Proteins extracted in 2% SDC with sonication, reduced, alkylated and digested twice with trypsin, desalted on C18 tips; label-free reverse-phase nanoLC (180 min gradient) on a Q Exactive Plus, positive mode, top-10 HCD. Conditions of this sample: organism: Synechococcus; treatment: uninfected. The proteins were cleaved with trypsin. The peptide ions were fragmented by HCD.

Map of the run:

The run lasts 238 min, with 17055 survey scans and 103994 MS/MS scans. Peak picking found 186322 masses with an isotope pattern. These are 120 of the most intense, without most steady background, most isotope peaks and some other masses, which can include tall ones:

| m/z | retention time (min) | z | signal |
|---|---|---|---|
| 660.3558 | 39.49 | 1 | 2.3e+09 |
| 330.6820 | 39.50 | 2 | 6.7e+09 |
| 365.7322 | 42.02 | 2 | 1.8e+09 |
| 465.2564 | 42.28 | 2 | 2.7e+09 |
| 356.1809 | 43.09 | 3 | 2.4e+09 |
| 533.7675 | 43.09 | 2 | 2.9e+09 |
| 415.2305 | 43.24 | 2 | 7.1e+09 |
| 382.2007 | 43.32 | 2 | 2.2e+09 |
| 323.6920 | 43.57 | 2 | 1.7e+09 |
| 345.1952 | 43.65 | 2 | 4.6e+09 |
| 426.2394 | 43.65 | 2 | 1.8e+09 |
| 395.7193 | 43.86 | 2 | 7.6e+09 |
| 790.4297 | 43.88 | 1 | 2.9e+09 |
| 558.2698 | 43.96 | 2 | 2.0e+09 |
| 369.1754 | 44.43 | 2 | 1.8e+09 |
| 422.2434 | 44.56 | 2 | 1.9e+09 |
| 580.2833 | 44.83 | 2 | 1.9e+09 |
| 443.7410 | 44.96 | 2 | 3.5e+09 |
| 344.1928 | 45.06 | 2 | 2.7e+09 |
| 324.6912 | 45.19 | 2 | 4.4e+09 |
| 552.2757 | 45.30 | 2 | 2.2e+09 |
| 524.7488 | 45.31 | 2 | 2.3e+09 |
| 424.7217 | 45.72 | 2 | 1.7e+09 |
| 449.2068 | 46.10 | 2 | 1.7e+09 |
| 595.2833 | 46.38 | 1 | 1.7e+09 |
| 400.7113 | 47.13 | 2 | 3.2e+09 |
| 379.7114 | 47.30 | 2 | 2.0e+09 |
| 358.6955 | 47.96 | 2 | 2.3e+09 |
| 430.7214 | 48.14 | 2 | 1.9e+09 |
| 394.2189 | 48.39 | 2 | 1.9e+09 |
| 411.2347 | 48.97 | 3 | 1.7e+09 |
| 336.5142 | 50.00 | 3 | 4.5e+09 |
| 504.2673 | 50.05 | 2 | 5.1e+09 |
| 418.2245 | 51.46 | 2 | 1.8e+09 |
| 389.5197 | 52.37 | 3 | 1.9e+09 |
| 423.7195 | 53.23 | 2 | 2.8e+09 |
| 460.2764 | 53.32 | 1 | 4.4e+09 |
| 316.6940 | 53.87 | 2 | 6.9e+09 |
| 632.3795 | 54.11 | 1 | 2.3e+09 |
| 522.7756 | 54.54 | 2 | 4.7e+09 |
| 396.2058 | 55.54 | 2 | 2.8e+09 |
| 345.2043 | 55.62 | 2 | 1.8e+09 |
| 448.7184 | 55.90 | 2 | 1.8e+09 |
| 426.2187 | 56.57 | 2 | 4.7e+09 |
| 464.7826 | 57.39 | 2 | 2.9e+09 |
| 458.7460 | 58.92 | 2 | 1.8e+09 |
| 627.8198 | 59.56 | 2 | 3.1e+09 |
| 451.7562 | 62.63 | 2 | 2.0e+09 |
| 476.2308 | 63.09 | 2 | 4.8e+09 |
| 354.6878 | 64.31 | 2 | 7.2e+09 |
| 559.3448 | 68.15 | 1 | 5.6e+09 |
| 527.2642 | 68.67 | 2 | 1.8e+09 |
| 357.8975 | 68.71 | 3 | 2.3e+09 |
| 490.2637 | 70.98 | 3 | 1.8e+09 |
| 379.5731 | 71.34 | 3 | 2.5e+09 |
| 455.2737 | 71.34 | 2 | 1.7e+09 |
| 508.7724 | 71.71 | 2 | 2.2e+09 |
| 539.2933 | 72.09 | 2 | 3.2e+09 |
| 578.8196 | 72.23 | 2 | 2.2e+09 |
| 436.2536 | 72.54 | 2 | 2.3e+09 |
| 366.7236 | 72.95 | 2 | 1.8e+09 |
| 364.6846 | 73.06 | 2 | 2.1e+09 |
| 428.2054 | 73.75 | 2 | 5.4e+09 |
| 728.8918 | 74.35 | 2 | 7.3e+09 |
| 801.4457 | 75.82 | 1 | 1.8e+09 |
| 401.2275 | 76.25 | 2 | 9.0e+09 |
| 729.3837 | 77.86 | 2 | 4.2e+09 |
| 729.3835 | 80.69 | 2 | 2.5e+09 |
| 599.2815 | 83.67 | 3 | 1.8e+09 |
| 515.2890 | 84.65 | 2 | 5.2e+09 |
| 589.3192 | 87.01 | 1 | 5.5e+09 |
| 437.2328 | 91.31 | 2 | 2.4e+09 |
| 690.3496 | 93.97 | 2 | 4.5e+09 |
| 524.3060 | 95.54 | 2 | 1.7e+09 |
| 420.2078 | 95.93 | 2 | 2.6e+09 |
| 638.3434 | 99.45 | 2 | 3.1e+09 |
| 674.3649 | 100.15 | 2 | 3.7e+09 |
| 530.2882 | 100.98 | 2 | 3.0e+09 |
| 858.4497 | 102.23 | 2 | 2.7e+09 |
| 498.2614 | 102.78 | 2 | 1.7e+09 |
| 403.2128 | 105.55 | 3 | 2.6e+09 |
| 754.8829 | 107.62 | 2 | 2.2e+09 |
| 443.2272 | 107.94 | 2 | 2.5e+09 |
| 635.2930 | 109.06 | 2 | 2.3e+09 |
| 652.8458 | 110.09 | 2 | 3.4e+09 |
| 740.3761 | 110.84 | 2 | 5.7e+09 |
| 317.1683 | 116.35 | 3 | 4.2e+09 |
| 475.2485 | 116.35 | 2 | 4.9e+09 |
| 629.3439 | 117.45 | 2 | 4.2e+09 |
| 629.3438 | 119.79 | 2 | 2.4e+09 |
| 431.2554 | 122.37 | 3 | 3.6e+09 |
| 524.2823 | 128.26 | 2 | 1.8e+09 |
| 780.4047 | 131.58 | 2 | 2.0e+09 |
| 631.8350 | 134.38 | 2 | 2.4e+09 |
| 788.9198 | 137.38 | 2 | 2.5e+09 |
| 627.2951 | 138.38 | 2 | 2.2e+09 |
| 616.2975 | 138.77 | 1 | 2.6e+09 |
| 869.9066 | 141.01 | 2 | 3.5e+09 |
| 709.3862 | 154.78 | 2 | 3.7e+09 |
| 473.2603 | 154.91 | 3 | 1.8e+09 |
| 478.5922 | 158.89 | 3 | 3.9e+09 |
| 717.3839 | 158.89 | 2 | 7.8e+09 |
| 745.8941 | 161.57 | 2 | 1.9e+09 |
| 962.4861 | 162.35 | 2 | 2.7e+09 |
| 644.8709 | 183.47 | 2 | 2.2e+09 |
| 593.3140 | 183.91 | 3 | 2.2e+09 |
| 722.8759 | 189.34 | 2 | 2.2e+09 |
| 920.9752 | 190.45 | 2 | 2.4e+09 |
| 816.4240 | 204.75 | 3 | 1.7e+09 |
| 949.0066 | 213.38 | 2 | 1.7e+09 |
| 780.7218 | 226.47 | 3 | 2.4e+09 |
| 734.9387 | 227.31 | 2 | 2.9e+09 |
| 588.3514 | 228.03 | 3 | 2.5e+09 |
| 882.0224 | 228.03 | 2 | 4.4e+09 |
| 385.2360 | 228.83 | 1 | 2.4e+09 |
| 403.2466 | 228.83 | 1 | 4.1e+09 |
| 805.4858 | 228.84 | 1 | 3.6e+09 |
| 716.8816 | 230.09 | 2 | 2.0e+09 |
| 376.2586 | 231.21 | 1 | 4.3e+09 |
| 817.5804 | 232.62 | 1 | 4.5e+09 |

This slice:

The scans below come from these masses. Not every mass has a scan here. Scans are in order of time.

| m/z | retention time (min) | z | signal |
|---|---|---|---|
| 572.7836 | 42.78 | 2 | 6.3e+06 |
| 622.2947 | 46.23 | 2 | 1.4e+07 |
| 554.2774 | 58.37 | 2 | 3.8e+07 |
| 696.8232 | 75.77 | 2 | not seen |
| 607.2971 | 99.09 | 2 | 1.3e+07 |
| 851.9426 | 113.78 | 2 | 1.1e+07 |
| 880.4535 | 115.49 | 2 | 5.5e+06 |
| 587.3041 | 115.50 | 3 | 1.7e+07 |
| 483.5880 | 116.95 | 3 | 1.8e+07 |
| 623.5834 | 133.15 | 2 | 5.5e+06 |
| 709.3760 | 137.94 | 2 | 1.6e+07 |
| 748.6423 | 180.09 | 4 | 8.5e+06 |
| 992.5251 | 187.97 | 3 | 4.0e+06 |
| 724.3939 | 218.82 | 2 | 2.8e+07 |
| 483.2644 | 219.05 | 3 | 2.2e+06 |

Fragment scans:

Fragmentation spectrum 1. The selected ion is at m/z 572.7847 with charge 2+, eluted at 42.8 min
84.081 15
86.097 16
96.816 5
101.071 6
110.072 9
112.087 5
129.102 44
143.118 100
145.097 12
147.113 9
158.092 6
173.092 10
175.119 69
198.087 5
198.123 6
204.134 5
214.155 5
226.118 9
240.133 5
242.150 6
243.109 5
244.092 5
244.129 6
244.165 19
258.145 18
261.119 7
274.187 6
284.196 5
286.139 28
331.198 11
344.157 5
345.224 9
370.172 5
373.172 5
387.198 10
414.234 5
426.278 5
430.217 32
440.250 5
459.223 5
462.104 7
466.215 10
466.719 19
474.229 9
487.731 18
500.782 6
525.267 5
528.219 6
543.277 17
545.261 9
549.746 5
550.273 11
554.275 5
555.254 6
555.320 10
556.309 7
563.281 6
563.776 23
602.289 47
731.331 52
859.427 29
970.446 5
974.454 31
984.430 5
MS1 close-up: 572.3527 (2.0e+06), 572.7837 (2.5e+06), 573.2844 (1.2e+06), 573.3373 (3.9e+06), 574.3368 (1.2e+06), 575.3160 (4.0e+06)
Top hit: [Carbamidomethyl]-IDKEGASPDR, probability 90%
Peak labels: {"175.119": "y1", "387.198": "y3", "474.229": "y4", "602.289": "y6", "731.331": "y7", "859.427": "y8", "430.217": "y8++", "974.454": "y9", "487.731": "y9++", "286.139": "b2", "414.234": "b3", "543.277": "b4", "970.446": "b9", "158.092": "y1-NH3", "370.172": "y3-NH3", "525.267": "b4-H2O", "143.118": "a1", "258.145": "a2", "563.776": "prec-H2O++", "244.129": "int(DK)", "373.172": "int(DKE)", "84.081": "Imm-K-NH3", "86.097": "Imm-L/I", "112.087": "Imm-R-NH3"}

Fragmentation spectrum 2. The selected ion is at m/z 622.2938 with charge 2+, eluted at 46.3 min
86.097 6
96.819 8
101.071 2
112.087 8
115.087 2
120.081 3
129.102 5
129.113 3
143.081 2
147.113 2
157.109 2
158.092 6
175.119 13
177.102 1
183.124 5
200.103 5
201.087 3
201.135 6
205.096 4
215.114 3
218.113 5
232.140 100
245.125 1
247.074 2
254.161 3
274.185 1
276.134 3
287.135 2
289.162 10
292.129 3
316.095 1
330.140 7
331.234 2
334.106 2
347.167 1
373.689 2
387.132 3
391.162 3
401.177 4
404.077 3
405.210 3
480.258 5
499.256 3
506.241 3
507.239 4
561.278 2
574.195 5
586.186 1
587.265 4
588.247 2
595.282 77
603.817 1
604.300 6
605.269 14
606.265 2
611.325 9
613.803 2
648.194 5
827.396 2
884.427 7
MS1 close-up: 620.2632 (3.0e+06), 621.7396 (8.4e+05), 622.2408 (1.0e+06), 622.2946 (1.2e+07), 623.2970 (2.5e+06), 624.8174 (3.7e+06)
Top hit: none found

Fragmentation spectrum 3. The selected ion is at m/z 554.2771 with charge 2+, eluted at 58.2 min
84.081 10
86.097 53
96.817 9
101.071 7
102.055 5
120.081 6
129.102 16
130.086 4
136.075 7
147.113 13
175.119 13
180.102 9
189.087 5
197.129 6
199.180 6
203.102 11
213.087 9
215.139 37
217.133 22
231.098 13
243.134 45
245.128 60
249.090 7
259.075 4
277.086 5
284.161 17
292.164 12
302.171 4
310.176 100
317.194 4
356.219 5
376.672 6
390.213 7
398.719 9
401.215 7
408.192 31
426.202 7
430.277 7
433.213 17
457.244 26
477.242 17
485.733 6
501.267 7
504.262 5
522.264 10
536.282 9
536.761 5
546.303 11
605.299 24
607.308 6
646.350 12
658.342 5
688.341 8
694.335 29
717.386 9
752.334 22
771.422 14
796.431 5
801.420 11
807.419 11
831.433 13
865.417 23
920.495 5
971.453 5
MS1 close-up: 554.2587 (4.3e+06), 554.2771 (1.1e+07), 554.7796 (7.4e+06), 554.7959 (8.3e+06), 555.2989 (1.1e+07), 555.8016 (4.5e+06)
Top hit: LELM[Oxidation]QSSQR, probability 99%
Peak labels: {"175.119": "y1", "390.213": "y3", "477.242": "y4", "605.299": "y5", "752.334": "y6", "376.672": "y6++", "865.417": "y7", "433.213": "y7++", "243.134": "b2", "356.219": "b3", "688.341": "y6-CH4SO", "801.420": "y7-CH4SO", "401.215": "y7-CH4SO++", "215.139": "a2", "86.097": "Imm-L/I", "101.071": "Imm-Q", "102.055": "Imm-E"}
Probable second peptide in the scan: STLISGTSGTGK [z=2] - y1 147.113, b2 189.087, b3 302.171, y7 607.308, y8 694.335, y9 807.419

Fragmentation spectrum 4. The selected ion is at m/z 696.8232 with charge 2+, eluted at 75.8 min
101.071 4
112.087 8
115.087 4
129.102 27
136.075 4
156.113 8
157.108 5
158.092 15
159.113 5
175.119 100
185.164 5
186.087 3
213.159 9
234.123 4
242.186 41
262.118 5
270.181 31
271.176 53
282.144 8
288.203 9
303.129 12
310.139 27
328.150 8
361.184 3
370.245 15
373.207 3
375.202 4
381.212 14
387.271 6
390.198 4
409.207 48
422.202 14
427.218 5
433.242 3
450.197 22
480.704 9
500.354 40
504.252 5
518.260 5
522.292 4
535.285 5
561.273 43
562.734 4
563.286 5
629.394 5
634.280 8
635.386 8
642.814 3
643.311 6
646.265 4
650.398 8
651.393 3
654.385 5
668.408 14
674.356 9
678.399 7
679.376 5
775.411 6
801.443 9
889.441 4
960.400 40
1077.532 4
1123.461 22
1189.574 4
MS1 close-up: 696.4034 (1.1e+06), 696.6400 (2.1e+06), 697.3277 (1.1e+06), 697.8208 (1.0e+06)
Top hit: not identified

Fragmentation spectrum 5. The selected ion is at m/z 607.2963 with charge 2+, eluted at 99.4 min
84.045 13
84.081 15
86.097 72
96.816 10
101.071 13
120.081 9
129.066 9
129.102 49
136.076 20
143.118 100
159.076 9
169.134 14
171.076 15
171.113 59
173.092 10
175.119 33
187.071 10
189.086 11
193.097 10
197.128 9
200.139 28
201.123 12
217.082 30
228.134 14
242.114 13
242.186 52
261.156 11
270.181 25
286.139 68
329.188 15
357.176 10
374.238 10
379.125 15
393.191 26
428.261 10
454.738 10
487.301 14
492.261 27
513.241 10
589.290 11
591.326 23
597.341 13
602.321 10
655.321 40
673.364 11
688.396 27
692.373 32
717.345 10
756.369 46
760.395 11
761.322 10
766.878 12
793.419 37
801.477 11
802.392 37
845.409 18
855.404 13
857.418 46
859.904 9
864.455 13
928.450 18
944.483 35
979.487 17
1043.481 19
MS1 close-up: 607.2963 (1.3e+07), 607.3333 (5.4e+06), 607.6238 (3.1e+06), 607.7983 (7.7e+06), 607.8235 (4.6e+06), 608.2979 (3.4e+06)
Top hit: GLDATTYVAM[Oxidation]R, probability 99%
Peak labels: {"175.119": "y1", "393.191": "y3", "492.261": "y4", "655.321": "y5", "756.369": "y6", "857.418": "y7", "928.450": "y8", "1043.481": "y9", "171.113": "b2", "286.139": "b3", "357.176": "b4", "428.261": "y4-CH4SO", "591.326": "y5-CH4SO", "692.373": "y6-CH4SO", "793.419": "y7-CH4SO", "864.455": "y8-CH4SO", "979.487": "y9-CH4SO", "513.241": "y9-H2O++", "143.118": "a2", "159.076": "int(DA-CO)", "173.092": "int(AT)", "187.071": "int(DA)", "86.097": "Imm-L/I", "136.076": "Imm-Y"}

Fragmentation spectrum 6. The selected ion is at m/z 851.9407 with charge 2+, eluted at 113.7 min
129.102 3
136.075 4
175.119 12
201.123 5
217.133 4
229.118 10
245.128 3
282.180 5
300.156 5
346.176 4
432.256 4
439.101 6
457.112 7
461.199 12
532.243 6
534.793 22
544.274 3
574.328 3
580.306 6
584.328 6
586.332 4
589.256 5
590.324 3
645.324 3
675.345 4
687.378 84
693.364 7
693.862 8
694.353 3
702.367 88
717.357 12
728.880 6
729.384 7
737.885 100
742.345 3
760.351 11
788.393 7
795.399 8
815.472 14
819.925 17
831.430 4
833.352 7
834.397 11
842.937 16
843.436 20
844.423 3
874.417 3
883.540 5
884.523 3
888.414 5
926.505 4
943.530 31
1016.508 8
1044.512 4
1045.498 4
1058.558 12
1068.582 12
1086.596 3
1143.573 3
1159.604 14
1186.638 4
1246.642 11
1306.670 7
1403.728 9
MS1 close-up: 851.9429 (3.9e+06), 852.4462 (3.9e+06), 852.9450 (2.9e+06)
Top hit: LDAPFTDQKPGTSGLR, probability 99%
Peak labels: {"175.119": "y1", "432.256": "y4", "590.324": "y6", "687.378": "y7", "815.472": "y8", "943.530": "y9", "1058.558": "y10", "1159.604": "y11", "580.306": "y11++", "1306.670": "y12", "1403.728": "y13", "702.367": "y13++", "737.885": "y14++", "795.399": "y15++", "229.118": "b2", "300.156": "b3", "544.274": "b5", "645.324": "b6", "760.351": "b7", "888.414": "b8", "1016.508": "b9", "926.505": "y9-NH3", "693.364": "y13-H2O++", "728.880": "y14-H2O++", "742.345": "b7-H2O", "201.123": "a2", "842.937": "prec-H2O++", "217.133": "int(PF-CO)", "245.128": "int(PF)", "346.176": "int(PFT)", "461.199": "int(PFTD)", "717.357": "int(PFTDQK)", "693.862": "y13-H2O++ 13C", "729.384": "y14-H2O++ 13C", "843.436": "prec-H2O++ 13C"}

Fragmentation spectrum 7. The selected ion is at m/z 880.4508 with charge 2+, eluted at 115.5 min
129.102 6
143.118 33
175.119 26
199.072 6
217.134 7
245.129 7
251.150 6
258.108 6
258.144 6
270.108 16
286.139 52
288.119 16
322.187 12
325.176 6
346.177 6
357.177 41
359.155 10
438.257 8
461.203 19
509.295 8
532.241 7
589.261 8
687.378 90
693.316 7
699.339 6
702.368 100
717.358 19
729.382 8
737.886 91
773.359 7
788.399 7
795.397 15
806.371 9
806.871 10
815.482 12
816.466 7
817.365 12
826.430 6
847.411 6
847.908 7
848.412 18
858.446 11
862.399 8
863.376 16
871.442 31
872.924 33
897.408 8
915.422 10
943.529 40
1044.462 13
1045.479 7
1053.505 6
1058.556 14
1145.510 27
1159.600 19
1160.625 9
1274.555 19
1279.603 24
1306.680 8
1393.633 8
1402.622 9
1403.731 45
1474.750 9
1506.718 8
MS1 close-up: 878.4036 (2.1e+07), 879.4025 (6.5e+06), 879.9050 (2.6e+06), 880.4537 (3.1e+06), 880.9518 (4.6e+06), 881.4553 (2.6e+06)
Against scan 6, this peptide measures about 57.02 Da heavier. Recurring here: that scan's y9, y10, y11, y12, y13, y13++, y14++ and y15++. Shifted by that mass: scan 6's b2 to 286.139, b3 to 357.177, b7 to 817.365.
Top hit: [Carbamidomethyl]-LDAPFTDQKPGTSGLR, probability 85%
Peak labels: {"175.119": "y1", "687.378": "y7", "815.482": "y8", "943.529": "y9", "1058.556": "y10", "1159.600": "y11", "1306.680": "y12", "1403.731": "y13", "702.368": "y13++", "1474.750": "y14", "737.886": "y14++", "795.397": "y15++", "286.139": "b2", "357.177": "b3", "817.365": "b7", "729.382": "y14-NH3++", "699.339": "b13-H2O++", "143.118": "a1", "258.144": "a2", "871.442": "prec-H2O++", "217.134": "int(PF-CO)", "245.129": "int(PF)", "346.177": "int(PFT)", "461.203": "int(PFTD)", "589.261": "int(PFTDQ)", "717.358": "int(PFTDQK)"}

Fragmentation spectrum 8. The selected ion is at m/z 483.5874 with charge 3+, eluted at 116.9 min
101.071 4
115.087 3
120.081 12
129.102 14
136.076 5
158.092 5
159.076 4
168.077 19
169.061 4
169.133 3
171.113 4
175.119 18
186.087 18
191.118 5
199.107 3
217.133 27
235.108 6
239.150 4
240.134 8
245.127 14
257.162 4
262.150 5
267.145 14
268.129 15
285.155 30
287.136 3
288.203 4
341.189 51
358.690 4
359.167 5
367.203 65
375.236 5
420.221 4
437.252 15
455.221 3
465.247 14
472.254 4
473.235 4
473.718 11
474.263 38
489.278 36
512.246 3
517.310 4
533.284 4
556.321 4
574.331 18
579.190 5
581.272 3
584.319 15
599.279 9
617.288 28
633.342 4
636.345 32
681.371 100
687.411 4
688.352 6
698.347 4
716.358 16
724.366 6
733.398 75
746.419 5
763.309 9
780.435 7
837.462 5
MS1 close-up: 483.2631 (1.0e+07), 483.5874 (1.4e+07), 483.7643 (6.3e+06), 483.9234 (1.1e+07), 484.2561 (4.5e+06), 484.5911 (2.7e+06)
Top hit: DKGATSGVPFNLSR, probability 98%
Peak labels: {"175.119": "y1", "262.150": "y2", "375.236": "y3", "489.278": "y4", "636.345": "y5", "733.398": "y6", "367.203": "y6++", "473.235": "b5", "617.288": "b7", "716.358": "b8", "158.092": "y1-NH3", "245.127": "y2-NH3", "472.254": "y4-NH3", "358.690": "y6-NH3++", "455.221": "b5-H2O", "599.279": "b7-H2O", "698.347": "b8-H2O", "257.162": "int(KGA)", "120.081": "Imm-F"}

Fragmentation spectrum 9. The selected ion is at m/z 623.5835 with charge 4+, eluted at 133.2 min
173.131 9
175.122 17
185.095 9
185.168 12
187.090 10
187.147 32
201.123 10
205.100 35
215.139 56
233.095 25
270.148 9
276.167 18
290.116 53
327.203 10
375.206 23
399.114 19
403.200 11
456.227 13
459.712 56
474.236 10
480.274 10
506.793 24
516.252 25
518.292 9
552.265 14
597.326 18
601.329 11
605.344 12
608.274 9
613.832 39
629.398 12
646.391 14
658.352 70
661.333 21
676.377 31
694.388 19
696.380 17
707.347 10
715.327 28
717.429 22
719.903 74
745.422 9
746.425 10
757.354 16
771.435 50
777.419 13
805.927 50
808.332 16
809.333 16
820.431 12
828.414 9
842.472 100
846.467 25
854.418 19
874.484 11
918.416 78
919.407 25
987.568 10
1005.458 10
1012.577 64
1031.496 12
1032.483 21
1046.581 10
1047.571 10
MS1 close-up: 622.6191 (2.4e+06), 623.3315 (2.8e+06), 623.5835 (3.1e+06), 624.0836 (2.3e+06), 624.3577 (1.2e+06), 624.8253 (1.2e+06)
Top hit: VIHTATAWGDPERAEQVNVVAVK with an M+1 precursor, probability 60%
Peak labels: {"629.398": "y6", "719.903": "y13++", "480.274": "y13+++", "777.419": "y14++", "805.927": "y15++", "694.388": "b7", "605.344": "b6-H2O", "676.377": "b7-H2O", "185.168": "a2"}

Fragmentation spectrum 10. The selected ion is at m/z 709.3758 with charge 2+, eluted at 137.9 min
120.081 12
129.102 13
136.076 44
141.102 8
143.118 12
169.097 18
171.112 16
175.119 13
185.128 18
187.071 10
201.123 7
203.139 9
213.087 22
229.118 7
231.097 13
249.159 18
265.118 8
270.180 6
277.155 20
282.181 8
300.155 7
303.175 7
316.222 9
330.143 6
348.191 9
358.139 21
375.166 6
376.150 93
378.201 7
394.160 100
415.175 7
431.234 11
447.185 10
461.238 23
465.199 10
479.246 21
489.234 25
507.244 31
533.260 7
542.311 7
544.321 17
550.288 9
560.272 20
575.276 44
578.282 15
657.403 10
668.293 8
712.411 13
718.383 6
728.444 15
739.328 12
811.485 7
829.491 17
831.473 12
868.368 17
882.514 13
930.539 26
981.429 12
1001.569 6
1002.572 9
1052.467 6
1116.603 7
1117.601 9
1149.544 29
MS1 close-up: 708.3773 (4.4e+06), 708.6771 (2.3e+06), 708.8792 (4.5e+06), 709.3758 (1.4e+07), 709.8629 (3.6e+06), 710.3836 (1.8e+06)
Top hit: FC[Carbamidomethyl]GAVAVGLPAAAGR with an M+1 precursor, probability 80%
Peak labels: {"175.119": "y1", "303.175": "y3", "542.311": "y6", "712.411": "y8", "811.485": "y9", "882.514": "y10", "348.191": "y8-NH3++", "120.081": "Imm-F"}

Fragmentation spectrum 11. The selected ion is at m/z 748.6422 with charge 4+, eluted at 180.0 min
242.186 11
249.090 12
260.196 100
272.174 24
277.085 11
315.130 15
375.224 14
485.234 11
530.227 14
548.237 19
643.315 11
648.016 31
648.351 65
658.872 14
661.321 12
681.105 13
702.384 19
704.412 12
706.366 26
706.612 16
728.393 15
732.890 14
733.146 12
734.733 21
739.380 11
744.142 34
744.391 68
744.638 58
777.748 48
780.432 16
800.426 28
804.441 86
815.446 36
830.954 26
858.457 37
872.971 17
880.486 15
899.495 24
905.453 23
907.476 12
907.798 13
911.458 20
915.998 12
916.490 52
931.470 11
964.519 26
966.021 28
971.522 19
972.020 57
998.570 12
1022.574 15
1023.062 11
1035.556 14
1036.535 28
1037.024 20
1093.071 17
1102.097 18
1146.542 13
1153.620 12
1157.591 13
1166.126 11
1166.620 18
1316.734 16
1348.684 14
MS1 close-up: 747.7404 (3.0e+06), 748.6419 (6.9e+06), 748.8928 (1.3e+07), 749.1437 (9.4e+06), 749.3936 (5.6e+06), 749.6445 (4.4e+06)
Top hit: LGTM[Oxidation]EIESALVSHPAVAEAAVVGRPDDLK, probability 99%
Peak labels: {"260.196": "y2", "375.224": "y3", "800.426": "y7", "899.495": "y8", "998.570": "y9", "804.441": "y16++", "872.971": "y17++", "916.490": "y18++", "966.021": "y19++", "734.733": "y22+++", "1166.126": "y23++", "777.748": "y23+++", "815.446": "y24+++", "858.457": "y25+++", "907.476": "y26+++", "548.237": "b5", "661.321": "b6", "911.458": "b27+++", "242.186": "y2-H2O", "530.227": "b5-H2O", "643.315": "b6-H2O", "744.142": "prec-H2O++++", "744.391": "prec-NH3++++", "249.090": "int(TM[Oxidation])", "277.085": "int(M[Oxidation]E)", "744.638": "prec-NH3++++ 13C", "1166.620": "y23++ 13C"}

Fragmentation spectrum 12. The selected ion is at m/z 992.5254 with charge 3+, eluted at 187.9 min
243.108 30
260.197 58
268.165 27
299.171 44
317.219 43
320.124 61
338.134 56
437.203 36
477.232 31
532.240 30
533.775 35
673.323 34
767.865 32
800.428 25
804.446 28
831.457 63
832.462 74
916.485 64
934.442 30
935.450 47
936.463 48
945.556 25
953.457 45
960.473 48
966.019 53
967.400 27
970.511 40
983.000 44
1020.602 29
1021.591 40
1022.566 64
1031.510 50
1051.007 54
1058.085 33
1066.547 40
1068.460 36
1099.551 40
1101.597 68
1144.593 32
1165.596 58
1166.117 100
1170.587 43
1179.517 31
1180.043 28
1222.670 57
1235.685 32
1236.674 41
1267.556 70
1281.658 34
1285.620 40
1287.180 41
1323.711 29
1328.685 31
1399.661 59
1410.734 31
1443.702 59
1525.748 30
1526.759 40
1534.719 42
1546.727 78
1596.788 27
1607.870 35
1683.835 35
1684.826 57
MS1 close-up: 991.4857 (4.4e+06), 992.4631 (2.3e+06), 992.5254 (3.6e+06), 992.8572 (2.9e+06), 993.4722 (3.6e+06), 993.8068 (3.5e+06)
Against scan 11, the neutral mass is about 15.99 Da lighter. Shared peaks include scan 11's y2, y7, y16++, y18++, y19++ and y23++. Moved by the same mass: that scan's b5 to 532.240.
Top hit: LGTMEIESALVSHPAVAEAAVVGRPDDLK, probability 90%
Peak labels: {"260.197": "y2", "800.428": "y7", "1607.870": "y16", "804.446": "y16++", "916.485": "y18++", "966.019": "y19++", "1022.566": "y20++", "1058.085": "y21++", "1101.597": "y22++", "1166.117": "y23++", "1222.670": "y24++", "1287.180": "y25++", "532.240": "b5", "1144.593": "b11", "268.165": "int(PAV)"}

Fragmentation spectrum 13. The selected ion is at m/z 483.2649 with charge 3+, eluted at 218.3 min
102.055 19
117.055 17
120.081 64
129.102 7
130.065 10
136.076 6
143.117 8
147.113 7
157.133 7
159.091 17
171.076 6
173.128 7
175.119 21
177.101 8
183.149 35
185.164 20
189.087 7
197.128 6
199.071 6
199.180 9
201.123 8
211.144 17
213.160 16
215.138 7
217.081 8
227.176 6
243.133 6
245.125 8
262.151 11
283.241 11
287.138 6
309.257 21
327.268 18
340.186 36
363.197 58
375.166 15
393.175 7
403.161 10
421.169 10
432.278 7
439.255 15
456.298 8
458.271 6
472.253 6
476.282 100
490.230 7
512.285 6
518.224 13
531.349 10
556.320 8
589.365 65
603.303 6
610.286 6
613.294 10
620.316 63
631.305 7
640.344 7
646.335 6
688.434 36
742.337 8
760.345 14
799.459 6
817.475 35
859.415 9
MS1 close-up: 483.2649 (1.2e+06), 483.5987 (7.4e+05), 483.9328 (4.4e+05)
Top hit: ESGFPIEVLLTSR, probability 99%
Peak labels: {"175.119": "y1", "262.151": "y2", "363.197": "y3", "476.282": "y4", "589.365": "y5", "688.434": "y6", "817.475": "y7", "217.081": "b2", "421.169": "b4", "518.224": "b5", "631.305": "b6", "760.345": "b7", "859.415": "b8", "245.125": "y2-NH3", "458.271": "y4-H2O", "799.459": "y7-H2O", "199.071": "b2-H2O", "403.161": "b4-H2O", "613.294": "b6-H2O", "742.337": "b7-H2O", "102.055": "a1", "189.087": "a2", "393.175": "a4", "490.230": "a5", "183.149": "int(PI-CO)", "185.164": "int(VL-CO)", "197.128": "int(LT-H2O)", "199.180": "int(LL-CO)", "211.144": "int(PI)", "213.160": "int(VL)", "215.138": "int(LT)", "227.176": "int(LL)", "243.133": "int(IE)", "340.186": "int(PIE)", "439.255": "int(PIEV)", "120.081": "Imm-F"}

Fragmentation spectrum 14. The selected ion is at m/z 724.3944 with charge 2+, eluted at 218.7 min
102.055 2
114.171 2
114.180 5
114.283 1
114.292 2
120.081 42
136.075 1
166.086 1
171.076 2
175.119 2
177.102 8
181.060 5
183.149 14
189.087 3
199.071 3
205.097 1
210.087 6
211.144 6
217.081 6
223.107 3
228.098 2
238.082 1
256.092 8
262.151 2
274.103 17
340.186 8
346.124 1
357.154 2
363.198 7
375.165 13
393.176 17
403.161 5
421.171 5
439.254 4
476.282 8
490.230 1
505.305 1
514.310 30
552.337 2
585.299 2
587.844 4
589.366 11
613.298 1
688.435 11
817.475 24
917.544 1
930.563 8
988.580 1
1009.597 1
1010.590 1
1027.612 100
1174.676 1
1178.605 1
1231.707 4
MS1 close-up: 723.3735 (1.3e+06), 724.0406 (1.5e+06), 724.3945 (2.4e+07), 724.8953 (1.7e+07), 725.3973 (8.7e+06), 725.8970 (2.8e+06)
The same neutral mass as scan 13, in a different charge state and at about the same time. Recurring here: scan 13's b4, y1, y2, y3, y4, y5, y6 and y7.
Top hit: ESGFPIEVLLTSR, probability 99%
Peak labels: {"175.119": "y1", "262.151": "y2", "363.198": "y3", "476.282": "y4", "589.366": "y5", "688.435": "y6", "817.475": "y7", "930.563": "y8", "1027.612": "y9", "514.310": "y9++", "1174.676": "y10", "587.844": "y10++", "1231.707": "y11", "217.081": "b2", "274.103": "b3", "421.171": "b4", "1009.597": "y9-H2O", "1010.590": "y9-NH3", "505.305": "y9-H2O++", "199.071": "b2-H2O", "256.092": "b3-H2O", "403.161": "b4-H2O", "613.298": "b6-H2O", "102.055": "a1", "189.087": "a2", "393.176": "a4", "177.102": "int(GF-CO)", "183.149": "int(PI-CO)", "205.097": "int(GF)", "211.144": "int(PI)", "340.186": "int(PIE)", "439.254": "int(PIEV)", "552.337": "int(PIEVL)", "120.081": "Imm-F"}

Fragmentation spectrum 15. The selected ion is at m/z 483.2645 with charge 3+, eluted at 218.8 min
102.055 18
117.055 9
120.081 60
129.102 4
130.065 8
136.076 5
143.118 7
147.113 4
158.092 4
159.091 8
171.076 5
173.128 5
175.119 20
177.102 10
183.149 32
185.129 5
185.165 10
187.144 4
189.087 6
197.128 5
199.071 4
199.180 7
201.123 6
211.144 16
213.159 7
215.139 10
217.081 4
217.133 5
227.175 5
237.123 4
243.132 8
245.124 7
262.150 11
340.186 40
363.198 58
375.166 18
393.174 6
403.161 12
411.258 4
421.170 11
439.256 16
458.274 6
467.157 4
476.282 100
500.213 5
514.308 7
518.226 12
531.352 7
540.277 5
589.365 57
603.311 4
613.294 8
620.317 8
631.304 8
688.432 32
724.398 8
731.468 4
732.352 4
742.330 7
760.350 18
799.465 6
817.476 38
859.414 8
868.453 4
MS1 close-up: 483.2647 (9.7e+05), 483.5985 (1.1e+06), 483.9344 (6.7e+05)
Same precursor as scan 13 and at about the same time. Recurring here: that scan's b8, y1, y2, y3, y4, y5, y6 and y7.
Top hit: ESGFPIEVLLTSR, probability 99%
Peak labels: {"175.119": "y1", "262.150": "y2", "363.198": "y3", "476.282": "y4", "589.365": "y5", "688.432": "y6", "817.476": "y7", "514.308": "y9++", "217.081": "b2", "421.170": "b4", "518.226": "b5", "631.304": "b6", "760.350": "b7", "859.414": "b8", "158.092": "y1-NH3", "245.124": "y2-NH3", "458.274": "y4-H2O", "799.465": "y7-H2O", "199.071": "b2-H2O", "403.161": "b4-H2O", "500.213": "b5-H2O", "613.294": "b6-H2O", "102.055": "a1", "189.087": "a2", "393.174": "a4", "603.311": "a6", "732.352": "a7", "183.149": "int(PI-CO)", "185.165": "int(VL-CO)", "187.144": "int(LT-CO)", "197.128": "int(LT-H2O)", "199.180": "int(LL-CO)", "211.144": "int(PI)", "213.159": "int(VL)", "215.139": "int(LT)", "227.175": "int(LL)", "243.132": "int(IE)", "340.186": "int(PIE)", "439.256": "int(PIEV)", "120.081": "Imm-F"}

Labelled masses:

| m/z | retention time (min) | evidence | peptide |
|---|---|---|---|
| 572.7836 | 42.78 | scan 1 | [Carbamidomethyl]-IDKEGASPDR |
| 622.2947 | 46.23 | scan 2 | no label |
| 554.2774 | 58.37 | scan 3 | LELM[Oxidation]QSSQR |
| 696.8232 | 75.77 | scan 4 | no label |
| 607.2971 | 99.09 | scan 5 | GLDATTYVAM[Oxidation]R |
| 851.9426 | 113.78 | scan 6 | LDAPFTDQKPGTSGLR |
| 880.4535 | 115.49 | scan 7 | [Carbamidomethyl]-LDAPFTDQKPGTSGLR |
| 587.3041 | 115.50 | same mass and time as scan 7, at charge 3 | [Carbamidomethyl]-LDAPFTDQKPGTSGLR |
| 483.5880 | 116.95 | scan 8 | DKGATSGVPFNLSR |
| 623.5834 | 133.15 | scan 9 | VIHTATAWGDPERAEQVNVVAVK with an M+1 precursor (uncertain) |
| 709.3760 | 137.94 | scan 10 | FC[Carbamidomethyl]GAVAVGLPAAAGR with an M+1 precursor (uncertain) |
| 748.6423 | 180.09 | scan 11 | LGTM[Oxidation]EIESALVSHPAVAEAAVVGRPDDLK |
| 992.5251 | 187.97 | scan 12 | LGTMEIESALVSHPAVAEAAVVGRPDDLK |
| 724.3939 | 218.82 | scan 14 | ESGFPIEVLLTSR |
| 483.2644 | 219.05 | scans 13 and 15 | ESGFPIEVLLTSR |